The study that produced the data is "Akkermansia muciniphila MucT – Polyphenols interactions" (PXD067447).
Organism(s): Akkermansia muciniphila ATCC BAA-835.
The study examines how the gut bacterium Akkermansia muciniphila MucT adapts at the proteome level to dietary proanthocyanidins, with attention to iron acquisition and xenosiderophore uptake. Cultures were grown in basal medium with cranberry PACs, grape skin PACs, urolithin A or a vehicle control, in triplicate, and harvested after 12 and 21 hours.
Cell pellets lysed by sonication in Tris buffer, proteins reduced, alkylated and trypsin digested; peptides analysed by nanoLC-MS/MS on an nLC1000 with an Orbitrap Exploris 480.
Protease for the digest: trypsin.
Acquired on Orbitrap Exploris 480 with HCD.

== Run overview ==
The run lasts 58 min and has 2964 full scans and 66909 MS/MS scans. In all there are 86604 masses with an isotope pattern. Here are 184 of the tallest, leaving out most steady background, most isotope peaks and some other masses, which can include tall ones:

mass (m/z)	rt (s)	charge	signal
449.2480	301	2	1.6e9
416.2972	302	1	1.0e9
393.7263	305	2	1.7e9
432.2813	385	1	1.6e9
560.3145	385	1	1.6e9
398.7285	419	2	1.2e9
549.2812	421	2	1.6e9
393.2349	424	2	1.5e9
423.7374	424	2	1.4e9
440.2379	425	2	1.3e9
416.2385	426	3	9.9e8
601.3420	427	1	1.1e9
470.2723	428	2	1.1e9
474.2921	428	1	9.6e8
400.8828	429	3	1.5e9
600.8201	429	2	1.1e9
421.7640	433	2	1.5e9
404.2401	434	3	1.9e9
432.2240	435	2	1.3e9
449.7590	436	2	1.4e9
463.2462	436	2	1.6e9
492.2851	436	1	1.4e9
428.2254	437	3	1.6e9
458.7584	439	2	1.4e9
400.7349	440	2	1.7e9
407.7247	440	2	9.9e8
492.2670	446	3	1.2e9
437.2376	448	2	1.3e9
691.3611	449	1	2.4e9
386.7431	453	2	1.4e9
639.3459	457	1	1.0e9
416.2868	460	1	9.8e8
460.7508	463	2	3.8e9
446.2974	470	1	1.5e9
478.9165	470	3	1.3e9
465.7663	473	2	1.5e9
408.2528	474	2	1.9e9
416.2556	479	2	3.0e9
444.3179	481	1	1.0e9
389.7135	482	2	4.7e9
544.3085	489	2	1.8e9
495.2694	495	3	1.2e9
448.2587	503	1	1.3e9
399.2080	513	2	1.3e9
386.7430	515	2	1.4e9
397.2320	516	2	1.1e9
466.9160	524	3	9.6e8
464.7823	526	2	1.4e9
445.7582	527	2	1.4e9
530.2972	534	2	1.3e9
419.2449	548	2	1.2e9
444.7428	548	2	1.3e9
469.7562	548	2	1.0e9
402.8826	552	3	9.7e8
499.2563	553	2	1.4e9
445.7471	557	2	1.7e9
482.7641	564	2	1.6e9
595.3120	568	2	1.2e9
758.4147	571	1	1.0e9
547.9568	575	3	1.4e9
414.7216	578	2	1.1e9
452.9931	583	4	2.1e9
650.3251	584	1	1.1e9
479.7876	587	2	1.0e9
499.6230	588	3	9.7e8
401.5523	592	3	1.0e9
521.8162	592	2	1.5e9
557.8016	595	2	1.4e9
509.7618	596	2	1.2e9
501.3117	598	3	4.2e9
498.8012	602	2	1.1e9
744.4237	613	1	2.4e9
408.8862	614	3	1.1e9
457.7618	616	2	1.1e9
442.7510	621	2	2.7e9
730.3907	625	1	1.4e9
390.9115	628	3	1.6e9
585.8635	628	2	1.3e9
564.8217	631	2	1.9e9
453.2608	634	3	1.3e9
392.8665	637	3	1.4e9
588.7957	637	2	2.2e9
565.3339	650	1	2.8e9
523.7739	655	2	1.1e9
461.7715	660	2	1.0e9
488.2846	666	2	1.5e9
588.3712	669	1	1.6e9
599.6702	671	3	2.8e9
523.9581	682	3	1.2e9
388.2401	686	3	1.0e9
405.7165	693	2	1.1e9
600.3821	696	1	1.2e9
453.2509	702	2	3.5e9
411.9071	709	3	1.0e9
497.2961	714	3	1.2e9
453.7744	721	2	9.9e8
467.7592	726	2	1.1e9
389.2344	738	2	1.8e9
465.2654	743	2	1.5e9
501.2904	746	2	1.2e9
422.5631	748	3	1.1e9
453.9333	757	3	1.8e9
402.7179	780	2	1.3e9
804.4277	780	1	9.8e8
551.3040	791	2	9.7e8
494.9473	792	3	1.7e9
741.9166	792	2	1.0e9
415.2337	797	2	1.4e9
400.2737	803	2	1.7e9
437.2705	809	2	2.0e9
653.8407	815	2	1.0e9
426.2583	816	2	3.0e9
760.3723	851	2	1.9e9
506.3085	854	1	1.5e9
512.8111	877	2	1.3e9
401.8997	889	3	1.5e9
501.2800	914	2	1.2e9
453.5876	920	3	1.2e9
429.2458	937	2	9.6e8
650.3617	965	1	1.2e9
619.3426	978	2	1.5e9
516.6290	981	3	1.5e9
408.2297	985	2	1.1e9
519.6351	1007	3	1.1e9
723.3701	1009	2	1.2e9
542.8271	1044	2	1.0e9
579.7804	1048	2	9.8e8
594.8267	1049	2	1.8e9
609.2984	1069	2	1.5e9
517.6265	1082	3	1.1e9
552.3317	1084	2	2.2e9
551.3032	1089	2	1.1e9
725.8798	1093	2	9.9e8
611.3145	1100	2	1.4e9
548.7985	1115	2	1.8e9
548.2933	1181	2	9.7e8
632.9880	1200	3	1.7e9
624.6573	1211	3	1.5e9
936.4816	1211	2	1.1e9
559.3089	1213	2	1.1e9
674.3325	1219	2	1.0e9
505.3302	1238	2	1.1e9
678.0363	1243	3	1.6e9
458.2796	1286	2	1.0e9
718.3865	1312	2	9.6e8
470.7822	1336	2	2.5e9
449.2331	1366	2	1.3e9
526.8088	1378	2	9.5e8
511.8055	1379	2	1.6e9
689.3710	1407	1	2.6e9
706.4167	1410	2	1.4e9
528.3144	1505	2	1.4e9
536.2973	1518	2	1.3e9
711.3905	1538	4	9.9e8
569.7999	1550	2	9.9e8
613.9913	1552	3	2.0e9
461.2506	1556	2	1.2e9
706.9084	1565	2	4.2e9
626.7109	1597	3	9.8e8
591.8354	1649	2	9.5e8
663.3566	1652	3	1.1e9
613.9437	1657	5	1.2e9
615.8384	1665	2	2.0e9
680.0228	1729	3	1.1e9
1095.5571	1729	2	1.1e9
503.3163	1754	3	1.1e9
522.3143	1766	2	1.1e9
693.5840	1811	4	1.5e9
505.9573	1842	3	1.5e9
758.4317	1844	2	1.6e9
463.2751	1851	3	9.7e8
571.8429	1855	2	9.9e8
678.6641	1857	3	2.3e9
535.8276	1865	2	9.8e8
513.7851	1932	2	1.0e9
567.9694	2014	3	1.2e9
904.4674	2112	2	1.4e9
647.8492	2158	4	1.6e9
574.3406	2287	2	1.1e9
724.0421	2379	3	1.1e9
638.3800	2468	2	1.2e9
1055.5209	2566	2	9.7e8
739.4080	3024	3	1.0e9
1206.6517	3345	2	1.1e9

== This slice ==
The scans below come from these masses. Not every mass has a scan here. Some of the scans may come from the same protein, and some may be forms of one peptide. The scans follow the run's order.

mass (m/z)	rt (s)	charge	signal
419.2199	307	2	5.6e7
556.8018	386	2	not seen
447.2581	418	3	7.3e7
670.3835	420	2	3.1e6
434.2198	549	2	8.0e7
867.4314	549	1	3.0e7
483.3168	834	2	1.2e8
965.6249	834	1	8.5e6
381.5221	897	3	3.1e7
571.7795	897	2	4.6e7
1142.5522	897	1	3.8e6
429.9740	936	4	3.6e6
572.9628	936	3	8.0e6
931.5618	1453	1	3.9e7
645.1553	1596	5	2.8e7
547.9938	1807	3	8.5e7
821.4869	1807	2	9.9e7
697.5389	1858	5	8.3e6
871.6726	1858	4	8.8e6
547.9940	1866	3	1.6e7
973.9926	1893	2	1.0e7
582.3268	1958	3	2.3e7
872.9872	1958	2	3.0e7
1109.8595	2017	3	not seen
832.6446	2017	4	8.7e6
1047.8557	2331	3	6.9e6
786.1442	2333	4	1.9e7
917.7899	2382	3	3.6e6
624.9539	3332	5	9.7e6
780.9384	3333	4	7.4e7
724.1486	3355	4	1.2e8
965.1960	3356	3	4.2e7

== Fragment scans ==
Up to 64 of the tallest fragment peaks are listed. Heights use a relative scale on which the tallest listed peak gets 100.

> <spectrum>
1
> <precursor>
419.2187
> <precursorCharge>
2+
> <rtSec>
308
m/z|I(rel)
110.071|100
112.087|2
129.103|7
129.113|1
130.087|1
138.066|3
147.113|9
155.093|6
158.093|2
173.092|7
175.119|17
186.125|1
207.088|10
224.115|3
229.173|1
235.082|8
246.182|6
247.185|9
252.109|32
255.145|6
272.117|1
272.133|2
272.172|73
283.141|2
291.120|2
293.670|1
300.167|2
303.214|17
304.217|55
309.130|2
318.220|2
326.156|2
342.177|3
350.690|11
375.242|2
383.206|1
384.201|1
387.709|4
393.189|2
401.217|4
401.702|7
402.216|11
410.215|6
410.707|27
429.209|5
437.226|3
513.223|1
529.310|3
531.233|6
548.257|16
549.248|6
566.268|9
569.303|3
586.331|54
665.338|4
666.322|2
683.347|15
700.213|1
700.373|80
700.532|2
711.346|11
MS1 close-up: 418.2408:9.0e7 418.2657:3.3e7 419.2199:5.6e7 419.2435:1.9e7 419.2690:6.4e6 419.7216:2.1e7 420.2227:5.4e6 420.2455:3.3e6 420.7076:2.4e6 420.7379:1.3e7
Annotation: y1 +R 175.119 | y2 +P 272.172 | y3 +E 401.217 | y4 +K 529.310 | y5 +G 586.331 | y5^2 293.670 | y6 +N 700.373 | y6^2 350.690 | b2 +HN 252.109 | b3 +G 309.130 | b4 +K 437.226 | b5 +E 566.268 | y1-NH3 158.093 | y2-NH3 255.145 | y3-H2O 383.206 | y5-NH3 569.303 | y6-NH3 683.347 | y6-NH3^2 342.177 | b2-NH3 235.082 | b3-H2O 291.120 | b5-H2O 548.257 | a2 224.115 | p-H2O^2 410.215 | p-NH3^2 410.707 | int GK 186.125 | int NGK 300.167 | int NGKE 429.209 | Imm-H 110.071 | Imm-R-NH3 112.087 | Imm-R 129.113
Ranking:
- HNGKEPR: very high, 99%

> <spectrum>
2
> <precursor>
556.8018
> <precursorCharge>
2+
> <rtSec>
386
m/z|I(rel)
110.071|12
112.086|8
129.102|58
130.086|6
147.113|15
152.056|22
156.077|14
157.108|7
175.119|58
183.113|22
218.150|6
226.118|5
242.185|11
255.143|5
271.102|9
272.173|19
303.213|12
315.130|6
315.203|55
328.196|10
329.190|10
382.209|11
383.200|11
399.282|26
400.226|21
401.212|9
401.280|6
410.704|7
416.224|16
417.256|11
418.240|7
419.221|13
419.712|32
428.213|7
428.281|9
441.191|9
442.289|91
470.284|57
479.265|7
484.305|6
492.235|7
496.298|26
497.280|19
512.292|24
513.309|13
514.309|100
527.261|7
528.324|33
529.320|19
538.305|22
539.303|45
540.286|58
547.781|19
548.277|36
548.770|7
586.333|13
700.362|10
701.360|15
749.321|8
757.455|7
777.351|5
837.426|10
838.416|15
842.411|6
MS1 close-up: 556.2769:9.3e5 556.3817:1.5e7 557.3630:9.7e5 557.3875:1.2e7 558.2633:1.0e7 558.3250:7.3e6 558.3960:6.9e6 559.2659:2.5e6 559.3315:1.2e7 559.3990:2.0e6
Compared with scan 1, this peptide measures about 275.17 Da heavier. Shared peaks include that scan's y1, y2, y3, y5 and y6.
Annotation: y1 +R 175.119 | y2 +P 272.173 | y3 +E 401.212 | y5 +GK 586.333 | y6 +N 700.362 | y7 +H 837.426 | y7^2 419.221 | y1-H2O 157.108 | y2-NH3 255.143 | y3-H2O 383.200 | y4-NH3 512.292 | y7-NH3^2 410.704 | Imm-H 110.071 | Imm-R-NH3 112.086
Ranking:
- FKHNGKEPR: very high, 99%

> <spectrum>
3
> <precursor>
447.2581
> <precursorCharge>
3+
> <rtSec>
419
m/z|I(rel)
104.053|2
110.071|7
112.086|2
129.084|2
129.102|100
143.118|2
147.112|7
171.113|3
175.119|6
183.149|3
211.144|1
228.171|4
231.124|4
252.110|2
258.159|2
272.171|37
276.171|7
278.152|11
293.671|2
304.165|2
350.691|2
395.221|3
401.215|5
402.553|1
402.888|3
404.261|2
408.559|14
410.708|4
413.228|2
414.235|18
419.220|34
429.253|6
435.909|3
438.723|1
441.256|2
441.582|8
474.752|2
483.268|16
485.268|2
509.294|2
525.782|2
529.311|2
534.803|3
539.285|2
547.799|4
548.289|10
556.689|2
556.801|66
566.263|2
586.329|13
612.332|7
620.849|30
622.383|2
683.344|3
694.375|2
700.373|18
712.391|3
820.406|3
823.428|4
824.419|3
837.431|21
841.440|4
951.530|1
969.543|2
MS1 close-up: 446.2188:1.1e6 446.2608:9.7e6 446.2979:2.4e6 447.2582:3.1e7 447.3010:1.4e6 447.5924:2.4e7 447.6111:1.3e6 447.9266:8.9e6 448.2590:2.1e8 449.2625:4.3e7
Relative to scan 2, the neutral mass is about 227.16 Da heavier. The peaks in common include scan 2's y1, y2, y3, y5, y6, y7 and y7^2.
Annotation: y1 +R 175.119 | y2 +P 272.171 | y3 +E 401.215 | y4 +K 529.311 | y5 +G 586.329 | y5^2 293.671 | y6 +N 700.373 | y6^2 350.691 | y7 +H 837.431 | y7^2 419.220 | y8^2 +K 483.268 | y9^2 +F 556.801 | y10^2 +K 620.849 | y10^3 414.235 | b2 +VK 228.171 | b9^2 534.803 | y6-NH3 683.344 | y7-NH3 820.406 | y7-NH3^2 410.708 | y8-NH3^2 474.752 | y9-H2O^2 547.799 | y9-NH3^2 548.289 | y10-NH3^2 612.332 | b2-NH3 211.144 | b5-H2O 622.383 | p-H2O^3 441.256 | p-NH3^3 441.582 | int HN 252.110 | int KF 276.171 | int FKH 413.228 | Imm-H 110.071 | Imm-R-NH3 112.086
Ranking:
- VKFKHNGKEPR: very high, 99%

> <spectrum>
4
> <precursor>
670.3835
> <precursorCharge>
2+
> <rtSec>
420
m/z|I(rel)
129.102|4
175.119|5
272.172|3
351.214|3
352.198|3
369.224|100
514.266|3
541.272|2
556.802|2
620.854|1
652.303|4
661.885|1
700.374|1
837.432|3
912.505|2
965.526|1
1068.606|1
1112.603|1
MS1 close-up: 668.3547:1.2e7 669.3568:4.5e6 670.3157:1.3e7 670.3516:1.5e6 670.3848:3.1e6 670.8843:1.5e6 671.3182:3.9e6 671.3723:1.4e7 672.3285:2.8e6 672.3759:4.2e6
The same neutral mass as scan 3, in a different charge state and at about the same time. Shared peaks include scan 3's y1, y2, y6, y7, y9^2 and y10^2.
Annotation: y1 +R 175.119 | y2 +P 272.172 | y6 700.374 | y7 +H 837.432 | y8 +K 965.526 | y9 +F 1112.603 | y9^2 556.802 | y10^2 +K 620.854 | b9 1068.606
Ranking:
- VKFKHNGKEPR: high, 90%

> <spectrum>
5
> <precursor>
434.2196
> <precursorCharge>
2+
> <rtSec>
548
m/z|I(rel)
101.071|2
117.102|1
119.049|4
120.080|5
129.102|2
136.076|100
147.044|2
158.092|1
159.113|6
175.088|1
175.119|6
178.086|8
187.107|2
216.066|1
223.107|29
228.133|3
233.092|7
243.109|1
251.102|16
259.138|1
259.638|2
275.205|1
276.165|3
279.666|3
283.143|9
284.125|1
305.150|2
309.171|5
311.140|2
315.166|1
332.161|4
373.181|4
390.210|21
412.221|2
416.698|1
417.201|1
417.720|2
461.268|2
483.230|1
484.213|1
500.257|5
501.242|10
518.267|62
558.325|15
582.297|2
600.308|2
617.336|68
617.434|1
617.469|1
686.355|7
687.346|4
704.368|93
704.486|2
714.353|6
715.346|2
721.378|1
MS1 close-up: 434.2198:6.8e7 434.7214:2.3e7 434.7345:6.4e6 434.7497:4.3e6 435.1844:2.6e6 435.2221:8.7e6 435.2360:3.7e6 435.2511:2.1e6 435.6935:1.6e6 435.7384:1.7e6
Annotation: y1 +R 175.119 | y2 +T 276.165 | y3 +N 390.210 | y4 +Q 518.267 | y4^2 259.638 | y5 +V 617.336 | y5^2 309.171 | y6 +S 704.368 | b2 +YS 251.102 | y1-NH3 158.092 | y2-NH3 259.138 | y3-NH3 373.181 | y4-H2O 500.257 | y4-NH3 501.242 | y5-NH3 600.308 | y6-H2O 686.355 | y6-NH3 687.346 | b2-H2O 233.092 | b3-H2O 332.161 | a2 223.107 | int SV-CO 159.113 | int SV 187.107 | int VQ 228.133 | int QN 243.109 | int SVQ 315.166 | Imm-Q 101.071 | Imm-Y 136.076
Ranking:
- YSVQNTR: very high, 99%

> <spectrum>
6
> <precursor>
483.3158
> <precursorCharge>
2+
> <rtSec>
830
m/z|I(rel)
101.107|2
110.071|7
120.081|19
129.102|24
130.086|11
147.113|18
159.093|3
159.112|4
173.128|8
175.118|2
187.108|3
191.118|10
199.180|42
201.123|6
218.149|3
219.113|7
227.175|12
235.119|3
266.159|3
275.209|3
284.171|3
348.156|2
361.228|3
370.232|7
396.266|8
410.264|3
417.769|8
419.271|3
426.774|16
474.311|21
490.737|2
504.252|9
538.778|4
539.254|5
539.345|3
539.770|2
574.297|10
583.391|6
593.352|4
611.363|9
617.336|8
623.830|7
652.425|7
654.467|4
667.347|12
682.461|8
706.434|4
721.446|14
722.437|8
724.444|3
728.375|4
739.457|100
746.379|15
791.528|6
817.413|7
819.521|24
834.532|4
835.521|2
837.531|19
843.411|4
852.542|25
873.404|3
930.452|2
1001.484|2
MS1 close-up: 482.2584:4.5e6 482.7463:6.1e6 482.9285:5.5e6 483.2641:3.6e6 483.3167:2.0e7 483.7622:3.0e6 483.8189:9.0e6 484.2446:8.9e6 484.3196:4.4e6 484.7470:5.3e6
Annotation: y1 +K 147.113 | y2 +H 284.171 | y4 +RV 539.345 | y5 +L 652.425 | y6 +S 739.457 | y6^2 370.232 | y7 +L 852.542 | y7^2 426.774 | b2 +LL 227.175 | b5 +SLR 583.391 | b6 +V 682.461 | b7 +H 819.521 | b7^2 410.264 | y1-H2O 129.102 | y1-NH3 130.086 | y2-H2O 266.159 | y6-H2O 721.446 | y6-NH3 722.437 | y6-H2O^2 361.228 | y7-H2O 834.532 | y7-NH3 835.521 | y7-H2O^2 417.769 | a2 199.180 | a6 654.467 | a7 791.528 | p-H2O^2 474.311 | int LS-CO 173.128 | int LS 201.123 | Imm-K 101.107 | Imm-H 110.071
Ranking:
- LLSLRVHK: very high, 99%
Likely interfering peptide: FAELSQNR (2+), giving y1 175.118 | b2 219.113 | b3 348.156 | y4 504.252 | y5 617.336 | y6 746.379 | y7 817.413

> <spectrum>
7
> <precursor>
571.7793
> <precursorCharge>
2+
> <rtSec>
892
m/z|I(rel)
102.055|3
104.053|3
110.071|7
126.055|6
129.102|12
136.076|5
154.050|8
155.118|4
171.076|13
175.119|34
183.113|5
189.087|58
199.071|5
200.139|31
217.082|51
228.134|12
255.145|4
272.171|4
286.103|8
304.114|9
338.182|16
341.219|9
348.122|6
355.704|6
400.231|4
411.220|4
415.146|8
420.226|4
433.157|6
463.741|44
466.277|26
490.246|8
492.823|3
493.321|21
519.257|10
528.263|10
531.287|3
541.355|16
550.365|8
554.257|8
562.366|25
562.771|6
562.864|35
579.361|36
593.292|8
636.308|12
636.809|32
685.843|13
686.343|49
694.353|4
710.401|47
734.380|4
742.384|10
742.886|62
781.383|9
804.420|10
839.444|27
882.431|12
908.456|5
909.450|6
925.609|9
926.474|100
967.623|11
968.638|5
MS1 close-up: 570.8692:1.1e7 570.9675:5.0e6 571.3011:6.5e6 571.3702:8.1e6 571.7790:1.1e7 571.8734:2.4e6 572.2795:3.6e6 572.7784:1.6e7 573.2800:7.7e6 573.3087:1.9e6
Annotation: y1 +R 175.119 | y2 +Y 338.182 | y3 +K 466.277 | y4 +L 579.361 | y5 +M 710.401 | y5^2 355.704 | y6 +E 839.444 | y6^2 420.226 | y7 +S 926.474 | y7^2 463.741 | y8^2 +E 528.263 | b2 +SE 217.082 | b3 +S 304.114 | b4 +E 433.157 | y6-H2O^2 411.220 | y7-NH3 909.450 | y8-H2O^2 519.257 | b2-H2O 199.071 | b3-H2O 286.103 | b4-H2O 415.146 | a2 189.087 | p-H2O^2 562.771 | int SEM 348.122 | Imm-E 102.055 | Imm-M 104.053 | Imm-Y 136.076
Ranking:
- SESEMLKYR: very high, 99%

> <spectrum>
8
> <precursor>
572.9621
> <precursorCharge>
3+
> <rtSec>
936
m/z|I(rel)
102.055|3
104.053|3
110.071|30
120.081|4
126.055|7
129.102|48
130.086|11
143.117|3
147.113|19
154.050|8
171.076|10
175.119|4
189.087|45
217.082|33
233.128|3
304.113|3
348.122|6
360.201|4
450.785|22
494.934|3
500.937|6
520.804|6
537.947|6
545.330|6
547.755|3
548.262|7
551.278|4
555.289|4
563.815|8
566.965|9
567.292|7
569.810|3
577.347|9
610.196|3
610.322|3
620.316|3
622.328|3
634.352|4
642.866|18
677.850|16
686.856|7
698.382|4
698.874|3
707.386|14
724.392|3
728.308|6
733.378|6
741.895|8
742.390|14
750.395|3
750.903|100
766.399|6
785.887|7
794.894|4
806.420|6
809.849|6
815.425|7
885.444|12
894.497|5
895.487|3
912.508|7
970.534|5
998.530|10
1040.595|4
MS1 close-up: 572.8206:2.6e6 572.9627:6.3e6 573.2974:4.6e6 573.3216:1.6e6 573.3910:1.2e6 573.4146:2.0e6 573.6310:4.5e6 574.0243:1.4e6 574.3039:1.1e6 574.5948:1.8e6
Against scan 7, this peptide measures about 574.32 Da heavier. Recurring here: scan 7's b2 and b3. Shifted by that mass, divided by the ion's charge: scan 7's y2 to 912.508 (y7 here), y3 to 1040.595 (y8 here), y5^2 to 642.866 (y10^2 here), y6^2 to 707.386 (y11^2 here), y7^2 to 750.903 (y12^2 here).
Annotation: y1 +K 147.113 | y7 912.508 | y8 +K 1040.595 | y8^2 520.804 | y9^2 +L 577.347 | y10^2 +M 642.866 | y11^2 +E 707.386 | y12^2 +S 750.903 | y12^3 500.937 | y13^2 +E 815.425 | b2 +SE 217.082 | b3 +S 304.113 | b13^2 785.887 | y1-H2O 129.102 | y1-NH3 130.086 | y7-NH3 895.487 | y10-NH3^2 634.352 | y11-H2O^2 698.382 | y11-NH3^2 698.874 | y12-H2O^2 741.895 | y12-NH3^2 742.390 | y13-H2O^2 806.420 | a2 189.087 | p-H2O^3 566.965 | p-NH3^3 567.292 | int SEM 348.122 | Imm-E 102.055 | Imm-M 104.053 | Imm-F 120.081
Ranking:
- SESEMLKYRNFGKK: very high, 99%

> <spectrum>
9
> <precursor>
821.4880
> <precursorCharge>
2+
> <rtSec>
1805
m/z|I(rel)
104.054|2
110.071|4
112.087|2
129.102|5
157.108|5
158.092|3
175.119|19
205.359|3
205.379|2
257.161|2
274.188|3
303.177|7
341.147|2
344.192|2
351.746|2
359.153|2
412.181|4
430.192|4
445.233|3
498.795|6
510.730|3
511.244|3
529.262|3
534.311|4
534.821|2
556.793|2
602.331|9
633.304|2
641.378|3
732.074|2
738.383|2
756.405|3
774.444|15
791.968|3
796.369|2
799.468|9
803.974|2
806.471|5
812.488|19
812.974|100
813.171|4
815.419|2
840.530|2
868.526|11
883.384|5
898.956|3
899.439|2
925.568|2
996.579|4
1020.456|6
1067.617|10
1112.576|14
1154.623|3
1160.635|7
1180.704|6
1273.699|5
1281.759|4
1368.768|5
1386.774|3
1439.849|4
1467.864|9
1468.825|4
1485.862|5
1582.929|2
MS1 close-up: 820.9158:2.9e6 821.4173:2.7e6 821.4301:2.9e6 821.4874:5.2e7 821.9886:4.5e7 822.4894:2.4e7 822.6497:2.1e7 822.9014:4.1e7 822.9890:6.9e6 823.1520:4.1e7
Annotation: y1 +R 175.119 | y2 +V 274.188 | y8 774.444 | y12 1160.635 | y13 +L 1273.699 | y14 +L 1386.774 | y15 +V 1485.862 | b8 868.526 | b10 +GA 996.579 | b10^2 498.795 | b11 +A 1067.617 | b11^2 534.311 | b12 +I 1180.704 | b13 +T 1281.759 | b13^2 641.378 | b14 +S 1368.768 | b15 +V 1467.864 | y1-H2O 157.108 | y1-NH3 158.092 | y2-NH3 257.161 | y3-NH3 344.192 | y4-NH3 445.233 | y15-NH3 1468.825 | a8 840.530 | a15 1439.849 | p-H2O^2 812.488 | p-NH3^2 812.974 | Imm-R-NH3 112.087
Ranking:
- RVLLGSLEGAAITSVR: very high, 99%

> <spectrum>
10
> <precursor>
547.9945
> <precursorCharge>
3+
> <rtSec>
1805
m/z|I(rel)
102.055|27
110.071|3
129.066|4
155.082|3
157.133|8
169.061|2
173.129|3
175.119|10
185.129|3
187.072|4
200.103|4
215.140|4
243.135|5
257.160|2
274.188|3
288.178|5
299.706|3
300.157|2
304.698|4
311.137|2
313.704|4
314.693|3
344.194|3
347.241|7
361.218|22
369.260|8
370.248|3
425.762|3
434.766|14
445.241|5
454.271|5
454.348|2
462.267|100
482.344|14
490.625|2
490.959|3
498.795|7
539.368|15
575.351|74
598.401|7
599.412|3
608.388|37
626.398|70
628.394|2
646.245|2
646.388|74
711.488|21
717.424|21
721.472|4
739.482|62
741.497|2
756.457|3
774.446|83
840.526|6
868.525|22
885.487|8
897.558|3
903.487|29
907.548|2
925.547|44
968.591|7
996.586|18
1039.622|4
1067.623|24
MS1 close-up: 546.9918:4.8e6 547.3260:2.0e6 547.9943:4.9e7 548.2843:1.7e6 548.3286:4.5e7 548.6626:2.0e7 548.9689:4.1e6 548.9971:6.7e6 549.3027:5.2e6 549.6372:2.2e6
Same neutral mass as scan 9, in a different charge state and at about the same time. Shared peaks include scan 9's b8, b10, b10^2, b11, y1, y2 and y8.
Annotation: y1 +R 175.119 | y2 +V 274.188 | y3 +S 361.218 | y4 +T 462.267 | y5 +I 575.351 | y5^2 288.178 | y6 +A 646.388 | y7 +A 717.424 | y8 +G 774.446 | y9 +E 903.487 | b3 +RVL 369.260 | b4 +L 482.344 | b5 +G 539.368 | b6 +S 626.398 | b6^2 313.704 | b7 +L 739.482 | b7^2 370.248 | b8 +E 868.525 | b8^2 434.766 | b9 +G 925.547 | b10 +A 996.586 | b10^2 498.795 | b11 +A 1067.623 | y2-NH3 257.160 | y3-NH3 344.194 | y4-NH3 445.241 | y6-H2O^2 314.693 | y9-H2O 885.487 | b6-H2O 608.388 | b6-H2O^2 304.698 | b7-H2O 721.472 | b8-H2O^2 425.762 | b9-H2O^2 454.271 | a4 454.348 | a6 598.401 | a7 711.488 | a8 840.526 | a10 968.591 | a11 1039.622 | int GA 129.066 | int AI-CO 157.133 | int EG-H2O 169.061 | int AI 185.129 | int EG 187.072 | int GAA 200.103 | int IT 215.140 | int LE 243.135 | int LEG 300.157 | Imm-E 102.055
Ranking:
- RVLLGSLEGAAITSVR: very high, 99%

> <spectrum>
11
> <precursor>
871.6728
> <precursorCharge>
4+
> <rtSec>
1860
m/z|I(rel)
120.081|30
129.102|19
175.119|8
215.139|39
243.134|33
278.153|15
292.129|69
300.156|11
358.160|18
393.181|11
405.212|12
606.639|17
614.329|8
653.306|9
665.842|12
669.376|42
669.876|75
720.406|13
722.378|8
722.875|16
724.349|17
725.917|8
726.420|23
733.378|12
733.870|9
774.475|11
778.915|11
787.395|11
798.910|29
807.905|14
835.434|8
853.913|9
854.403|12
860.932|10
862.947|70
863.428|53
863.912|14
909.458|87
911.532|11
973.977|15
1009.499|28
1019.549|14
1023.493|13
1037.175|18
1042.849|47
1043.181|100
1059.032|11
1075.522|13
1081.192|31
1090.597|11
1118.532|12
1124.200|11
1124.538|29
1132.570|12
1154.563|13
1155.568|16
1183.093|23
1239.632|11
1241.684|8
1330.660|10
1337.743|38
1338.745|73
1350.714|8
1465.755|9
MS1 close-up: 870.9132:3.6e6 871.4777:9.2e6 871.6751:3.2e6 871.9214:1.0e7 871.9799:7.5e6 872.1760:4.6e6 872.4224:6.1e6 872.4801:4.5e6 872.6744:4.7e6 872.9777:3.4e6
Annotation: y1 +R 175.119 | y13^2 722.875 | y14^2 +E 787.395 | y15^2 +F 860.932 | y16^2 +P 909.458 | y16^3 606.639 | y17^2 +E 973.977 | y18^2 +A 1009.499 | y19^2 +V 1059.032 | y20^2 +F 1132.570 | y21^2 +T 1183.093 | y22^2 +L 1239.632 | y28^3 1042.849 | y29^3 +D 1081.192 | y30^3 +E 1124.200 | b2 +IE 243.134 | b3 +D 358.160 | a2 215.139 | int VAE 300.156 | Imm-F 120.081 | y28^3 M+1 1043.181 | y30^3 M+1 1124.538
Ranking:
- IEDPNDANHLTFVAEPFENGYGHTLGNSLRR: very high, 99%
Likely interfering peptide: SGFLPSELHGLTDKLK (2+), giving b3 292.129 | b4 405.212 | y7 774.475 | y8 911.532 | y12 1337.743

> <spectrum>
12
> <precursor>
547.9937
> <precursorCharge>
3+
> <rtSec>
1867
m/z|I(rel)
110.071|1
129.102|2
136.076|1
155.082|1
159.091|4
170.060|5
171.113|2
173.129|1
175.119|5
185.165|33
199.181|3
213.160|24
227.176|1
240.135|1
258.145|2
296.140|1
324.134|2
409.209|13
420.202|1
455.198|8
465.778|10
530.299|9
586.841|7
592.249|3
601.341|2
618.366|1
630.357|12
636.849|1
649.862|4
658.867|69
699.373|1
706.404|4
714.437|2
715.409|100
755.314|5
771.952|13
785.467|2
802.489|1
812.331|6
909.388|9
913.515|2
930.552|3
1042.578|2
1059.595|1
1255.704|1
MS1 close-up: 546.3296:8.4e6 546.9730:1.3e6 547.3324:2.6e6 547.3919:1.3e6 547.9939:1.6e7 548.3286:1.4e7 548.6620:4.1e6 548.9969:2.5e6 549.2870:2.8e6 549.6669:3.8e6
Annotation: nothing assigned
Ranking: not identified

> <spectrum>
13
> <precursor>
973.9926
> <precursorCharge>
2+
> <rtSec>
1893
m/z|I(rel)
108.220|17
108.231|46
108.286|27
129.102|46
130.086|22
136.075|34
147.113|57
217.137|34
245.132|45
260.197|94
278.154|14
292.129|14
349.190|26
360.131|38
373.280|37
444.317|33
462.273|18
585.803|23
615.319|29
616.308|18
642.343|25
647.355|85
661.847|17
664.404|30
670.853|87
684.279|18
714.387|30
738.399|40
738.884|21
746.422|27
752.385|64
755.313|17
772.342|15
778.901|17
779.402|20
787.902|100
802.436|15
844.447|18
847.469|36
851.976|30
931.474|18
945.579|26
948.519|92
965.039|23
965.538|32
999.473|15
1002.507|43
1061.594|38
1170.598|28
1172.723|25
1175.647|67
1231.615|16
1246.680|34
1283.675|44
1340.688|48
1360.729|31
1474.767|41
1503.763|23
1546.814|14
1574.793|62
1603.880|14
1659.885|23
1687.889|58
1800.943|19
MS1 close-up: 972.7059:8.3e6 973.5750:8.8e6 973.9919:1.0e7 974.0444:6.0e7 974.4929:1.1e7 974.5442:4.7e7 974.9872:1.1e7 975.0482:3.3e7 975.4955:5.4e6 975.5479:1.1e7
Annotation: y1 +K 147.113 | y2 +M 278.154 | y3 +A 349.190 | y4 +L 462.273 | y6 +GQ 647.355 | y7 +V 746.422 | y8 +T 847.469 | y9 +T 948.519 | y10 +I 1061.594 | y11 +N 1175.647 | y12 +A 1246.680 | y13 +N 1360.729 | y14 +N 1474.767 | b4 360.131 | b8 772.342 | b10 +NI 999.473 | y1-H2O 129.102 | y1-NH3 130.086 | b7-NH3 684.279 | b8-NH3 755.313
Ranking:
- AANCLNNANITTVGQLAMK: very high, 99%
Likely interfering peptide: MLVNTTDRAPALGYAILK (2+), giving b2 245.132 | y2 260.197 | y3 373.280 | y4 444.317 | y6 664.404 | y9 945.579 | b9 1002.507 | b11 1170.598 | b12 1283.675 | b14 1503.763 | b15 1574.793 | y15 1603.880 | b16 1687.889

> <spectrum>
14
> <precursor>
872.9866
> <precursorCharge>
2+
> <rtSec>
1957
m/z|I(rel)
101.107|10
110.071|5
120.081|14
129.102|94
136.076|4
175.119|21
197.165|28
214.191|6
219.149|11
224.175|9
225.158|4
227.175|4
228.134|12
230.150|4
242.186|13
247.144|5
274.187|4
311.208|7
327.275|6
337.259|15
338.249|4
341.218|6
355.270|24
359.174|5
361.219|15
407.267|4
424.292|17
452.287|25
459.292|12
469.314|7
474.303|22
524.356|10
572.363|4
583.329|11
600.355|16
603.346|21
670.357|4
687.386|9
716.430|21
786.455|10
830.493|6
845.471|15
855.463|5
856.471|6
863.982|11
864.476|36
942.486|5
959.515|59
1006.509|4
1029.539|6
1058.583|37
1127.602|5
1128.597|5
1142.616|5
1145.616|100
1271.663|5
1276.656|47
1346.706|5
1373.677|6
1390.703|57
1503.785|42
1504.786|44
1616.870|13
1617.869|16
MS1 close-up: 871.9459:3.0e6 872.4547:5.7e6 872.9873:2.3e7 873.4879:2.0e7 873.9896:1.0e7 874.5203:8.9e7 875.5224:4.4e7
Annotation: y1 +R 175.119 | y2 +V 274.187 | y3 +S 361.219 | y4 +L 474.303 | y5 +E 603.346 | y6 +I 716.430 | y7 +E 845.471 | y8 +N 959.515 | y9 +V 1058.583 | y10 +S 1145.616 | y11 +M 1276.656 | y12 +N 1390.703 | y13 +L 1503.785 | y14 +L 1616.870 | b2 +KL 242.186 | b3 +L 355.270 | b4 +N 469.314 | b5 +M 600.355 | b6 +S 687.386 | b7 +V 786.455 | b9 +NE 1029.539 | b10 +I 1142.616 | b11 +E 1271.663 | y8-NH3 942.486 | y10-H2O 1127.602 | y10-NH3 1128.597 | y12-NH3 1373.677 | b2-H2O 224.175 | b2-NH3 225.158 | b3-H2O 337.259 | b4-NH3 452.287 | b5-NH3 583.329 | b6-NH3 670.357 | a1 101.107 | a2 214.191 | a3 327.275 | p-H2O^2 863.982 | p-NH3^2 864.476 | int LL 227.175 | int LN 228.134 | int LLN 341.218 | int LNM 359.174 | y13 M+1 1504.786 | y14 M+1 1617.869
Ranking:
- KLLNMSVNEIELSVR: very high, 99%

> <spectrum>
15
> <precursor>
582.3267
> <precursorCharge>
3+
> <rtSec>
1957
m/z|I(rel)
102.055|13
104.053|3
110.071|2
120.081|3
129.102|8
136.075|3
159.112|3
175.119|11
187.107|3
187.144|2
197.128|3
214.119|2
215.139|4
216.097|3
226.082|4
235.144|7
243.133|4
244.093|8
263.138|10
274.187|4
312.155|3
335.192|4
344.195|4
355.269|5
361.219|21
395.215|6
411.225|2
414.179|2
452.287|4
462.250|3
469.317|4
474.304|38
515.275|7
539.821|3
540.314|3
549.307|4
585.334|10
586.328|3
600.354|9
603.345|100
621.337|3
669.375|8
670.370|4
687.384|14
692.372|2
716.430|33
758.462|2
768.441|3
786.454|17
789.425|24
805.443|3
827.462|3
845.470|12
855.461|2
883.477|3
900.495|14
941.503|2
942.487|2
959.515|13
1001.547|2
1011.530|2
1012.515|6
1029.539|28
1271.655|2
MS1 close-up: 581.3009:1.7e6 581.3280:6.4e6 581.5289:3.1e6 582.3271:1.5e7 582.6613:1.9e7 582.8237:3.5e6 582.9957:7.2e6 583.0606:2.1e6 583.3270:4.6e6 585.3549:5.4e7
The same neutral mass as scan 14, at another charge and at about the same time. Recurring here: that scan's y1, y2, y3, y4, y5, y6, y7 and y8.
Annotation: y1 +R 175.119 | y2 +V 274.187 | y3 +S 361.219 | y4 +L 474.304 | y5 +E 603.345 | y6 +I 716.430 | y7 +E 845.470 | y8 +N 959.515 | b3 +KLL 355.269 | b4 +N 469.317 | b5 +M 600.354 | b6 +S 687.384 | b6^2 344.195 | b7 +V 786.454 | b8 +N 900.495 | b9 +E 1029.539 | b9^2 515.275 | b11 +IE 1271.655 | y5-H2O 585.334 | y7-H2O 827.462 | y8-H2O 941.503 | y8-NH3 942.487 | b4-NH3 452.287 | b6-H2O 669.375 | b6-H2O^2 335.192 | b7-H2O 768.441 | b8-NH3 883.477 | b9-H2O 1011.530 | b9-NH3 1012.515 | a7 758.462 | a9 1001.547 | int SV-CO 159.112 | int SV 187.107 | int VN 214.119 | int EI-CO 215.139 | int NE-CO 216.097 | int NE-H2O 226.082 | int EI 243.133 | int NE 244.093 | Imm-E 102.055 | Imm-M 104.053
Ranking:
- KLLNMSVNEIELSVR: very high, 99%

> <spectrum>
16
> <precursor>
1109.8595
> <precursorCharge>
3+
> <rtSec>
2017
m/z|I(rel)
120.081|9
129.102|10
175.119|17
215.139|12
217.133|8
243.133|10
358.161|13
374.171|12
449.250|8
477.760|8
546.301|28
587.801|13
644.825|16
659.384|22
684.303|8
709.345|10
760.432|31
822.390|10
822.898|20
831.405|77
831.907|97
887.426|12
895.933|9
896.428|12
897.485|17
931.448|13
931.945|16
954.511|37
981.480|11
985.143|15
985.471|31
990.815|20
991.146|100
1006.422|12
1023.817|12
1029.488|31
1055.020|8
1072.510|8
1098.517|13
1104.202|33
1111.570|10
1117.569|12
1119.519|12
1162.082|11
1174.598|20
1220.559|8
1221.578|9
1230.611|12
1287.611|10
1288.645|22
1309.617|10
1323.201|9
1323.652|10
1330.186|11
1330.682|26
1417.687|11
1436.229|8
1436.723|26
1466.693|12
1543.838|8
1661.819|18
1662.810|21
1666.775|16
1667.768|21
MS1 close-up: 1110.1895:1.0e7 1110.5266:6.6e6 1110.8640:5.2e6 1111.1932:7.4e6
Compared with scan 11, the neutral mass is about 156.11 Da lighter. Shared peaks include that scan's b2, b3 and y1. Moved by the same mass, divided by the ion's charge: scan 11's y13^2 to 644.825 (y12^2 here), y14^2 to 709.345 (y13^2 here), y16^2 to 831.405 (y15^2 here), y17^2 to 895.933 (y16^2 here), y18^2 to 931.448 (y17^2 here).
Annotation: y1 +R 175.119 | y5 546.301 | y6 +L 659.384 | y7 +T 760.432 | y8 +H 897.485 | y8^2 449.250 | y9 +G 954.511 | y9^2 477.760 | y10 +Y 1117.569 | y11 +G 1174.598 | y11^2 587.801 | y12 +N 1288.645 | y12^2 644.825 | y13 +E 1417.687 | y13^2 709.345 | y15 +PF 1661.819 | y15^2 831.405 | y16^2 +E 895.933 | y17^2 +A 931.448 | y27^3 990.815 | b2 +IE 243.133 | b3 +D 358.161 | b9 1006.422 | b10 +L 1119.519 | b11 +T 1220.559 | b13 +FV 1466.693 | b15 +AE 1666.775 | y15-NH3^2 822.898 | a2 215.139 | int EPF 374.171 | Imm-F 120.081 | y15^2 M+1 831.907 | y16^2 M+1 896.428 | y17^2 M+1 931.945 | y15 M+1 1662.810 | b15 M+1 1667.768
Ranking:
- IEDPNDANHLTFVAEPFENGYGHTLGNSLR: very high, 99%

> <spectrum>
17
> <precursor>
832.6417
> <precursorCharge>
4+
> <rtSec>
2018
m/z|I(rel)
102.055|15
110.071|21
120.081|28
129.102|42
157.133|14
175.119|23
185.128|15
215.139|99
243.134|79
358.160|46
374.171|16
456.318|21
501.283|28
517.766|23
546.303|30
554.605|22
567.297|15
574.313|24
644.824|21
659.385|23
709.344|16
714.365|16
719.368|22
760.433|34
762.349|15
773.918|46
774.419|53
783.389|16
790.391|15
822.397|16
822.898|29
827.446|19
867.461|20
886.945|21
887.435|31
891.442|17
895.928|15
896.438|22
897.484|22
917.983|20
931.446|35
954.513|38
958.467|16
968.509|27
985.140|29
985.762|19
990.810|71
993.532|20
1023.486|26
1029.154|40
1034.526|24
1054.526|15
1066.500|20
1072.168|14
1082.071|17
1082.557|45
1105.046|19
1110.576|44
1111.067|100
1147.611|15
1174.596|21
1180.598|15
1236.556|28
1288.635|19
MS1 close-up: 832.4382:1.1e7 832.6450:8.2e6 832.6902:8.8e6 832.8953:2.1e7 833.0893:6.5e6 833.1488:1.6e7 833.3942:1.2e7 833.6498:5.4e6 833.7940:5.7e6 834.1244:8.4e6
The same neutral mass as scan 16, at another charge and at about the same time. Shared peaks include scan 16's y9, y11, y12, y12^2, y13^2, y16^2, y17^2 and y27^3.
Annotation: y1 +R 175.119 | y5 546.303 | y6 +L 659.385 | y7 +T 760.433 | y8 +H 897.484 | y9 +G 954.513 | y11 +GY 1174.596 | y12 +N 1288.635 | y12^2 644.824 | y13^2 +E 709.344 | y15^3 +PF 554.605 | y16^2 +E 895.928 | y17^2 +A 931.446 | y19^2 +FV 1054.526 | y20^2 +T 1105.046 | y26^3 958.467 | y27^3 +P 990.810 | y28^3 +D 1029.154 | y29^3 +E 1072.168 | b2 +IE 243.134 | b3 +D 358.160 | y15-H2O^2 822.397 | y15-NH3^2 822.898 | a2 215.139 | int EPF 374.171 | Imm-E 102.055 | Imm-H 110.071 | Imm-F 120.081 | y16^2 M+1 896.438
Ranking:
- IEDPNDANHLTFVAEPFENGYGHTLGNSLR: high, 90%

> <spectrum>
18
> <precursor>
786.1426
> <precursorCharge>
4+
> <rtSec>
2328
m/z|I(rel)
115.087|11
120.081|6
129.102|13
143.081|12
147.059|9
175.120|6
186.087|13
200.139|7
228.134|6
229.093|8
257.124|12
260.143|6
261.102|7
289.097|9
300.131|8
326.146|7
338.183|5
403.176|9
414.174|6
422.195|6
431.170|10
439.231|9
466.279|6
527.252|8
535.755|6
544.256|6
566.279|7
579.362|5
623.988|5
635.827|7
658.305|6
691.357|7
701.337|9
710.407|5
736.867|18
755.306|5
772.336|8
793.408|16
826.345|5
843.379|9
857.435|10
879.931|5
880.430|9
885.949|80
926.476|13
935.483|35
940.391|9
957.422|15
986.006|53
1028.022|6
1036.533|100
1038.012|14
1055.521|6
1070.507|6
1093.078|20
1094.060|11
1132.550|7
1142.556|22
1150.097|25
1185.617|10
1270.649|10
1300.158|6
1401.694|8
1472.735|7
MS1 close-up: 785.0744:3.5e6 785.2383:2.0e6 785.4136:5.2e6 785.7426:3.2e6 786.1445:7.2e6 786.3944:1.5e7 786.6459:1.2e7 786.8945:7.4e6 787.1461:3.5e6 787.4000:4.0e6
Relative to scan 7, the neutral mass is about 1999.00 Da heavier. Recurring here: scan 7's y1, y2, y3, y4, y5 and y7.
Annotation: y1 +R 175.120 | y2 +Y 338.183 | y3 +K 466.279 | y4 +L 579.362 | y5 +M 710.407 | y7 +SE 926.476 | y8 +E 1055.521 | y9 +S 1142.556 | y10 +K 1270.649 | y10^2 635.827 | y11 +M 1401.694 | y12 +A 1472.735 | y12^2 736.867 | y13^2 +L 793.408 | y14^2 +Q 857.435 | y15^2 +G 885.949 | y16^2 +V 935.483 | y16^3 623.988 | y17^2 +T 986.006 | y18^2 +T 1036.533 | y18^3 691.357 | y19^2 +I 1093.078 | y20^2 +N 1150.097 | y21^2 +A 1185.617 | b2 +AA 143.081 | b3 +N 257.124 | b4 +C[+71.0371] 431.170 | b5 +L 544.256 | b6 +N 658.305 | b7 +N 772.336 | b8 +A 843.379 | b9 +N 957.422 | b10 +I 1070.507 | y18-NH3^2 1028.022 | b8-NH3 826.345 | b9-NH3 940.391 | a2 115.087 | a4 403.176 | int AN 186.087 | int LN-CO 200.139 | int LN 228.134 | int NN 229.093 | int MK 260.143 | int NC[+71.0371]-CO 261.102 | int NC[+71.0371] 289.097 | int NNA 300.131 | int NNAN 414.174
Ranking:
- AANC[+71.0371]LNNANITTVGQLAMKSESEMLKYR: high, 90%

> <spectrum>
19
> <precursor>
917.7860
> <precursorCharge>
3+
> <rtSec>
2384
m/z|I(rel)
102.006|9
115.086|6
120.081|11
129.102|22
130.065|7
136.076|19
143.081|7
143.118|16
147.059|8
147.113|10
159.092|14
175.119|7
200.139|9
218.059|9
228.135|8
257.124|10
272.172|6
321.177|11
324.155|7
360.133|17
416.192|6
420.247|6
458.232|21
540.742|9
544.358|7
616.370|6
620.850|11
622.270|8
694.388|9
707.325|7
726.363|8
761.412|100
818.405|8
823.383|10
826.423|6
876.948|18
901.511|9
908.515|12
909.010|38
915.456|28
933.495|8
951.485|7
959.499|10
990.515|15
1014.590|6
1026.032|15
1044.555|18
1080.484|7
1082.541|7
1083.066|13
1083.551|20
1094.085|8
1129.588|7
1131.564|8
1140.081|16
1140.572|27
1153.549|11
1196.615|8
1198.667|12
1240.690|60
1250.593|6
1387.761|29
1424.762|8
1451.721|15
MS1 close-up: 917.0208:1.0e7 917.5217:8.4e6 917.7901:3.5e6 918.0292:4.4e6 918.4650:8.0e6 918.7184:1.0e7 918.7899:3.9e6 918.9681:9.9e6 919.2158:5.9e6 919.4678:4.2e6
Against scan 13, the neutral mass is about 804.37 Da heavier. The peaks in common include that scan's b4 and y1. Moved by the same mass: scan 13's y2 to 1082.541 (y9 here), y3 to 1153.549 (y10 here), y6 to 1451.721 (y13 here).
Annotation: y1 +K 147.113 | y7 823.383 | y8 +K 951.485 | y9 +M 1082.541 | y10 +A 1153.549 | y13 +GQL 1451.721 | y13^2 726.363 | y15^2 +TV 826.423 | y16^2 +T 876.948 | y17^2 +I 933.495 | y18^2 +N 990.515 | y19^2 +A 1026.032 | y20^2 +N 1083.066 | y21^2 +N 1140.081 | y22^2 +L 1196.615 | b2 +AA 143.081 | b3 +N 257.124 | b4 +C 360.133 | y1-H2O 129.102 | y21-NH3^2 1131.564 | a2 115.086
Ranking:
- AANCLNNANITTVGQLAMKSESEMLK: very high, 99%
Likely interfering peptide: GLPYKSFDGNGNYAVGISDQSIFPEIELDQIKR (4+), giving y1 175.119 | y4 544.358 | y7 901.511 | y8 1014.590 | y10 1240.690 | y11 1387.761

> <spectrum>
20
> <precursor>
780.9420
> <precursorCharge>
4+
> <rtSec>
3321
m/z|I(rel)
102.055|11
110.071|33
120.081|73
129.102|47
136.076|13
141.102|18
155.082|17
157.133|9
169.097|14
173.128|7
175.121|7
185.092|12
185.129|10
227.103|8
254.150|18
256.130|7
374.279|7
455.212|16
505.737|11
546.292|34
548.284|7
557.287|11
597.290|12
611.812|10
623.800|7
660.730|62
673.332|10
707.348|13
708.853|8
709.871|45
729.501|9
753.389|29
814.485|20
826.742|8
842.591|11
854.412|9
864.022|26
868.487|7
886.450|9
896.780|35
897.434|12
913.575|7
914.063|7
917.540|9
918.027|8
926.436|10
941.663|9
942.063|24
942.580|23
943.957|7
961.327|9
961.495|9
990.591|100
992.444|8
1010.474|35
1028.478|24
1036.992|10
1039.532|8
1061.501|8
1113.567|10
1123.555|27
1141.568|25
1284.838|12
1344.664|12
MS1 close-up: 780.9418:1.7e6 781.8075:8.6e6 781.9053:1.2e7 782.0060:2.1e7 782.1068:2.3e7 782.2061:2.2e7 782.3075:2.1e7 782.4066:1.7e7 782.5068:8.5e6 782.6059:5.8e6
Annotation: y3 +KVK 374.279 | y6 +NLK 729.501 | y7 +L 842.591 | y8 +V 941.663 | y11 +TEI 1284.838 | y14^2 +EDV 814.485 | y15^2 +V 864.022 | y17^2 +GV 942.063 | y18^2 +P 990.591 | y18^3 660.730 | b2 +IA 185.129 | b7 707.348 | b8 +F 854.412 | b10 +SS 1028.478 | b11 +L 1141.568 | y1-H2O 129.102 | b10-H2O 1010.474 | b10-H2O^2 505.737 | b11-H2O 1123.555 | a2 157.133 | a11 1113.567 | int PG 155.082 | int PGV 254.150 | int PGVVED 597.290 | Imm-E 102.055 | Imm-H 110.071 | Imm-F 120.081
Ranking:
- IAGAQHEFSSLPGVVEDVTEIVLNLKKVK: high, 90%

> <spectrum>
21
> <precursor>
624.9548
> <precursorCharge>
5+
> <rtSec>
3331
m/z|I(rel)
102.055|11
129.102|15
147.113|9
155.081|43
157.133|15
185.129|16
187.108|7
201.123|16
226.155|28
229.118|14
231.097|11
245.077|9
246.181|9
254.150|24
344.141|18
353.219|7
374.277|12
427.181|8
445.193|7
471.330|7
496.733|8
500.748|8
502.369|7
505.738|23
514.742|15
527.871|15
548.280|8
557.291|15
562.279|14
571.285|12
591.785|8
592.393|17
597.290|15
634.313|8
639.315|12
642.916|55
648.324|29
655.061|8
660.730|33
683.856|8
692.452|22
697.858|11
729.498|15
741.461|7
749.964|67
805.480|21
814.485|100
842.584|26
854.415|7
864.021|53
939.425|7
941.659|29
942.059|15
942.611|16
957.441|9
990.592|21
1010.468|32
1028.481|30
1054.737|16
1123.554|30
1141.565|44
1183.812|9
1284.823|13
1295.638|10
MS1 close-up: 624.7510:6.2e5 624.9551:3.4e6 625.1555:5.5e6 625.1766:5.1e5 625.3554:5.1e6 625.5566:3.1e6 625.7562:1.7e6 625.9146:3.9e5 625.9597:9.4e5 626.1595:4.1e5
Same neutral mass as scan 20, in a different charge state and at about the same time. The peaks in common include scan 20's y7, y8, y11, y14^2, y15^2, y17^2, y18^2 and y18^3.
Annotation: y1 +K 147.113 | y2 +V 246.181 | y3 +K 374.277 | y4 +K 502.369 | y6 +NL 729.498 | y7 +L 842.584 | y8 +V 941.659 | y8^2 471.330 | y9 +I 1054.737 | y9^2 527.871 | y10^2 +E 592.393 | y11 +T 1284.823 | y11^2 642.916 | y12^2 +V 692.452 | y13^2 +D 749.964 | y14^2 +E 814.485 | y15^2 +V 864.021 | y17^2 +GV 942.059 | y18^2 +P 990.592 | y18^3 660.730 | b2 +IA 185.129 | b8 854.415 | b10 +SS 1028.481 | b10^2 514.742 | b11 +L 1141.565 | b11^2 571.285 | b13 +PG 1295.638 | b13^2 648.324 | b14^2 +V 697.858 | y1-H2O 129.102 | b10-H2O 1010.468 | b10-H2O^2 505.738 | b11-H2O 1123.554 | b11-H2O^2 562.279 | b13-H2O^2 639.315 | a2 157.133 | int PG 155.081 | int SL 201.123 | int VE 229.118 | int TE 231.097 | int ED 245.077 | int PGV 254.150 | int PGVV 353.219 | int EDVT 445.193 | int PGVVED 597.290 | Imm-E 102.055
Ranking:
- IAGAQHEFSSLPGVVEDVTEIVLNLKKVK: very high, 99%

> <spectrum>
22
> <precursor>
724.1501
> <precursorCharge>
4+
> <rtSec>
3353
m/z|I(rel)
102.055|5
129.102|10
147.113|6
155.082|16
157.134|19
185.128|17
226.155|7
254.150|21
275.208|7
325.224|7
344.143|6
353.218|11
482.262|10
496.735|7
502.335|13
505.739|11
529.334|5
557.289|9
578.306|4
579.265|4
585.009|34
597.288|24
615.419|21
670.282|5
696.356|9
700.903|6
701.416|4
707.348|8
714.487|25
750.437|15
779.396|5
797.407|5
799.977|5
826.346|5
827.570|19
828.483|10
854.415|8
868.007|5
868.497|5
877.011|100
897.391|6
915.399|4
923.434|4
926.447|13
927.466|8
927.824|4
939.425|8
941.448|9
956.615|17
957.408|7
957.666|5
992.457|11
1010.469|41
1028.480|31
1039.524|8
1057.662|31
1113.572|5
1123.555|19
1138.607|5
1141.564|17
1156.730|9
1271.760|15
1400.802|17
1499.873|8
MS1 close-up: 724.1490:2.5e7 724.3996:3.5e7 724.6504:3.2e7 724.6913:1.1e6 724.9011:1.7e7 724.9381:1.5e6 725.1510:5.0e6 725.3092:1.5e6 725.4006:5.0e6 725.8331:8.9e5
Compared with scan 21, this peptide measures about 227.17 Da lighter. Recurring here: that scan's b2, b8, b10, b11 and y1. Moved by the same mass: that scan's y4 to 275.208 (y2 here), y6 to 502.335 (y4 here), y7 to 615.419 (y5 here), y8 to 714.487 (y6 here), y9 to 827.570 (y7 here).
Annotation: y1 +K 147.113 | y2 +K 275.208 | y4 +NL 502.335 | y5 +L 615.419 | y6 +V 714.487 | y7 +I 827.570 | y8 +E 956.615 | y9 +T 1057.662 | y9^2 529.334 | y10 +V 1156.730 | y11 +D 1271.760 | y12 +E 1400.802 | y12^2 700.903 | y13 +V 1499.873 | y13^2 750.437 | y14^2 +V 799.977 | y15^2 +G 828.483 | y16^2 +P 877.011 | y16^3 585.009 | b2 +IA 185.128 | b6 578.306 | b7 +E 707.348 | b8 +F 854.415 | b9 +S 941.448 | b10 +S 1028.480 | b11 +L 1141.564 | y1-H2O 129.102 | y16-H2O^2 868.007 | y16-NH3^2 868.497 | b9-H2O 923.434 | b10-H2O 1010.469 | b10-H2O^2 505.739 | b11-H2O 1123.555 | a2 157.134 | a11 1113.572 | int PG 155.082 | int PGV 254.150 | int VED 344.143 | int PGVV 353.218 | int PGVVE 482.262 | int PGVVED 597.288 | Imm-E 102.055
Ranking:
- IAGAQHEFSSLPGVVEDVTEIVLNLKK: very high, 99%

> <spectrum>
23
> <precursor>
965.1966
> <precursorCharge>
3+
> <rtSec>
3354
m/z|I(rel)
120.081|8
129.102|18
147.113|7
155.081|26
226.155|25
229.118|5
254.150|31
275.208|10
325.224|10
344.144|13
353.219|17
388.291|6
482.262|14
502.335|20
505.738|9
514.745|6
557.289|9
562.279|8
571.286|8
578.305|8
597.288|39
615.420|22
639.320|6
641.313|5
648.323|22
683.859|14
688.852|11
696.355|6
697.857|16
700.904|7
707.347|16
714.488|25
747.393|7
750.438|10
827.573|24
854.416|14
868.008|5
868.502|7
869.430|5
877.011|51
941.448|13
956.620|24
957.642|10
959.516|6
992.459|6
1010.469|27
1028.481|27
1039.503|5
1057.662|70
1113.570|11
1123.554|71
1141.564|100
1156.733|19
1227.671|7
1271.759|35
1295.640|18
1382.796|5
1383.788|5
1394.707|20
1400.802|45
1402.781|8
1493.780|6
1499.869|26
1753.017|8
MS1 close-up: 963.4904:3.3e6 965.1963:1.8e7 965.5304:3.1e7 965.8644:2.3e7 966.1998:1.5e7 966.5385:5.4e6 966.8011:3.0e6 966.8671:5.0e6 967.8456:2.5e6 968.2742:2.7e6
Same neutral mass as scan 22, at another charge and at about the same time. Shared peaks include scan 22's y9, y10, y11, y12, y12^2, y13, y13^2 and y16^2.
Annotation: y1 +K 147.113 | y2 +K 275.208 | y3 +L 388.291 | y4 +N 502.335 | y5 +L 615.420 | y6 +V 714.488 | y7 +I 827.573 | y8 +E 956.620 | y9 +T 1057.662 | y10 +V 1156.733 | y11 +D 1271.759 | y12 +E 1400.802 | y12^2 700.904 | y13 +V 1499.869 | y13^2 750.438 | y16 +PGV 1753.017 | y16^2 877.011 | b6 578.305 | b7 +E 707.347 | b8 +F 854.416 | b9 +S 941.448 | b10 +S 1028.481 | b10^2 514.745 | b11 +L 1141.564 | b11^2 571.286 | b13 +PG 1295.640 | b13^2 648.323 | b14 +V 1394.707 | b14^2 697.857 | b15 +V 1493.780 | b15^2 747.393 | b17^2 +ED 869.430 | y1-H2O 129.102 | y12-H2O 1382.796 | y16-H2O^2 868.008 | y16-NH3^2 868.502 | b10-H2O 1010.469 | b10-H2O^2 505.738 | b11-H2O 1123.554 | b11-H2O^2 562.279 | b13-H2O^2 639.320 | b14-H2O^2 688.852 | a11 1113.570 | p-NH3^3 959.516 | int PG 155.081 | int VE 229.118 | int PGV 254.150 | int VED 344.144 | int PGVV 353.219 | int PGVVE 482.262 | int PGVVED 597.288 | Imm-F 120.081 | y12-H2O M+1 1383.788
Ranking:
- IAGAQHEFSSLPGVVEDVTEIVLNLKK: very high, 99%

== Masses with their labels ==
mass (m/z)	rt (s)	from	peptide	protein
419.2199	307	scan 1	HNGKEPR	rpoA
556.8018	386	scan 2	FKHNGKEPR	rpoA
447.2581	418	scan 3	VKFKHNGKEPR	rpoA
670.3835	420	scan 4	VKFKHNGKEPR	rpoA
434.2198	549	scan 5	YSVQNTR	rpoA
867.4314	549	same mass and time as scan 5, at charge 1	YSVQNTR	rpoA
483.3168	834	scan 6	LLSLRVHK	rpoA
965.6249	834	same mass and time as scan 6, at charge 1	LLSLRVHK	rpoA
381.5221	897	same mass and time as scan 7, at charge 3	SESEMLKYR	rpoA
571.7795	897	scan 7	SESEMLKYR	rpoA
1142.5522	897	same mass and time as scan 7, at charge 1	SESEMLKYR	rpoA
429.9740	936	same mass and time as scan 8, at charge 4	SESEMLKYRNFGKK	rpoA
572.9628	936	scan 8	SESEMLKYRNFGKK	rpoA
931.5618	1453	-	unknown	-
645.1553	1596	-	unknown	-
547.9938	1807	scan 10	RVLLGSLEGAAITSVR	rpoA
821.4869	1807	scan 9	RVLLGSLEGAAITSVR	rpoA
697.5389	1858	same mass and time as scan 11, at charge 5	IEDPNDANHLTFVAEPFENGYGHTLGNSLRR	rpoA
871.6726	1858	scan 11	IEDPNDANHLTFVAEPFENGYGHTLGNSLRR	rpoA
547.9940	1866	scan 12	unknown	-
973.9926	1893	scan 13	AANCLNNANITTVGQLAMK	rpoA
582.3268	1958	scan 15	KLLNMSVNEIELSVR	rpoA
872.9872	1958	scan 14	KLLNMSVNEIELSVR	rpoA
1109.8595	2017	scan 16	IEDPNDANHLTFVAEPFENGYGHTLGNSLR	rpoA
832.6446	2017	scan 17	IEDPNDANHLTFVAEPFENGYGHTLGNSLR	rpoA
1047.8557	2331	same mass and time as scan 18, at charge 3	AANC[+71.0371]LNNANITTVGQLAMKSESEMLKYR	rpoA
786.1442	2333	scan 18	AANC[+71.0371]LNNANITTVGQLAMKSESEMLKYR	rpoA
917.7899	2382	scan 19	AANCLNNANITTVGQLAMKSESEMLK	rpoA
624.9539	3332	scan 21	IAGAQHEFSSLPGVVEDVTEIVLNLKKVK	rpoA
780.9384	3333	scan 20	IAGAQHEFSSLPGVVEDVTEIVLNLKKVK	rpoA
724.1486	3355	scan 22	IAGAQHEFSSLPGVVEDVTEIVLNLKK	rpoA
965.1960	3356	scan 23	IAGAQHEFSSLPGVVEDVTEIVLNLKK	rpoA

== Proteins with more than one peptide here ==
- Scans 1, 2, 3, 4, 5, 6, 7, 8, 9, 10, 11, 13, 14, 15, 16, 17, 18, 19, 20, 21, 22 and 23: 16 peptides of DNA-directed RNA polymerase subunit alpha (rpoA, B2UL53). These scans cover residues 29-120, 195-201 and 268-315 of its 374 residues.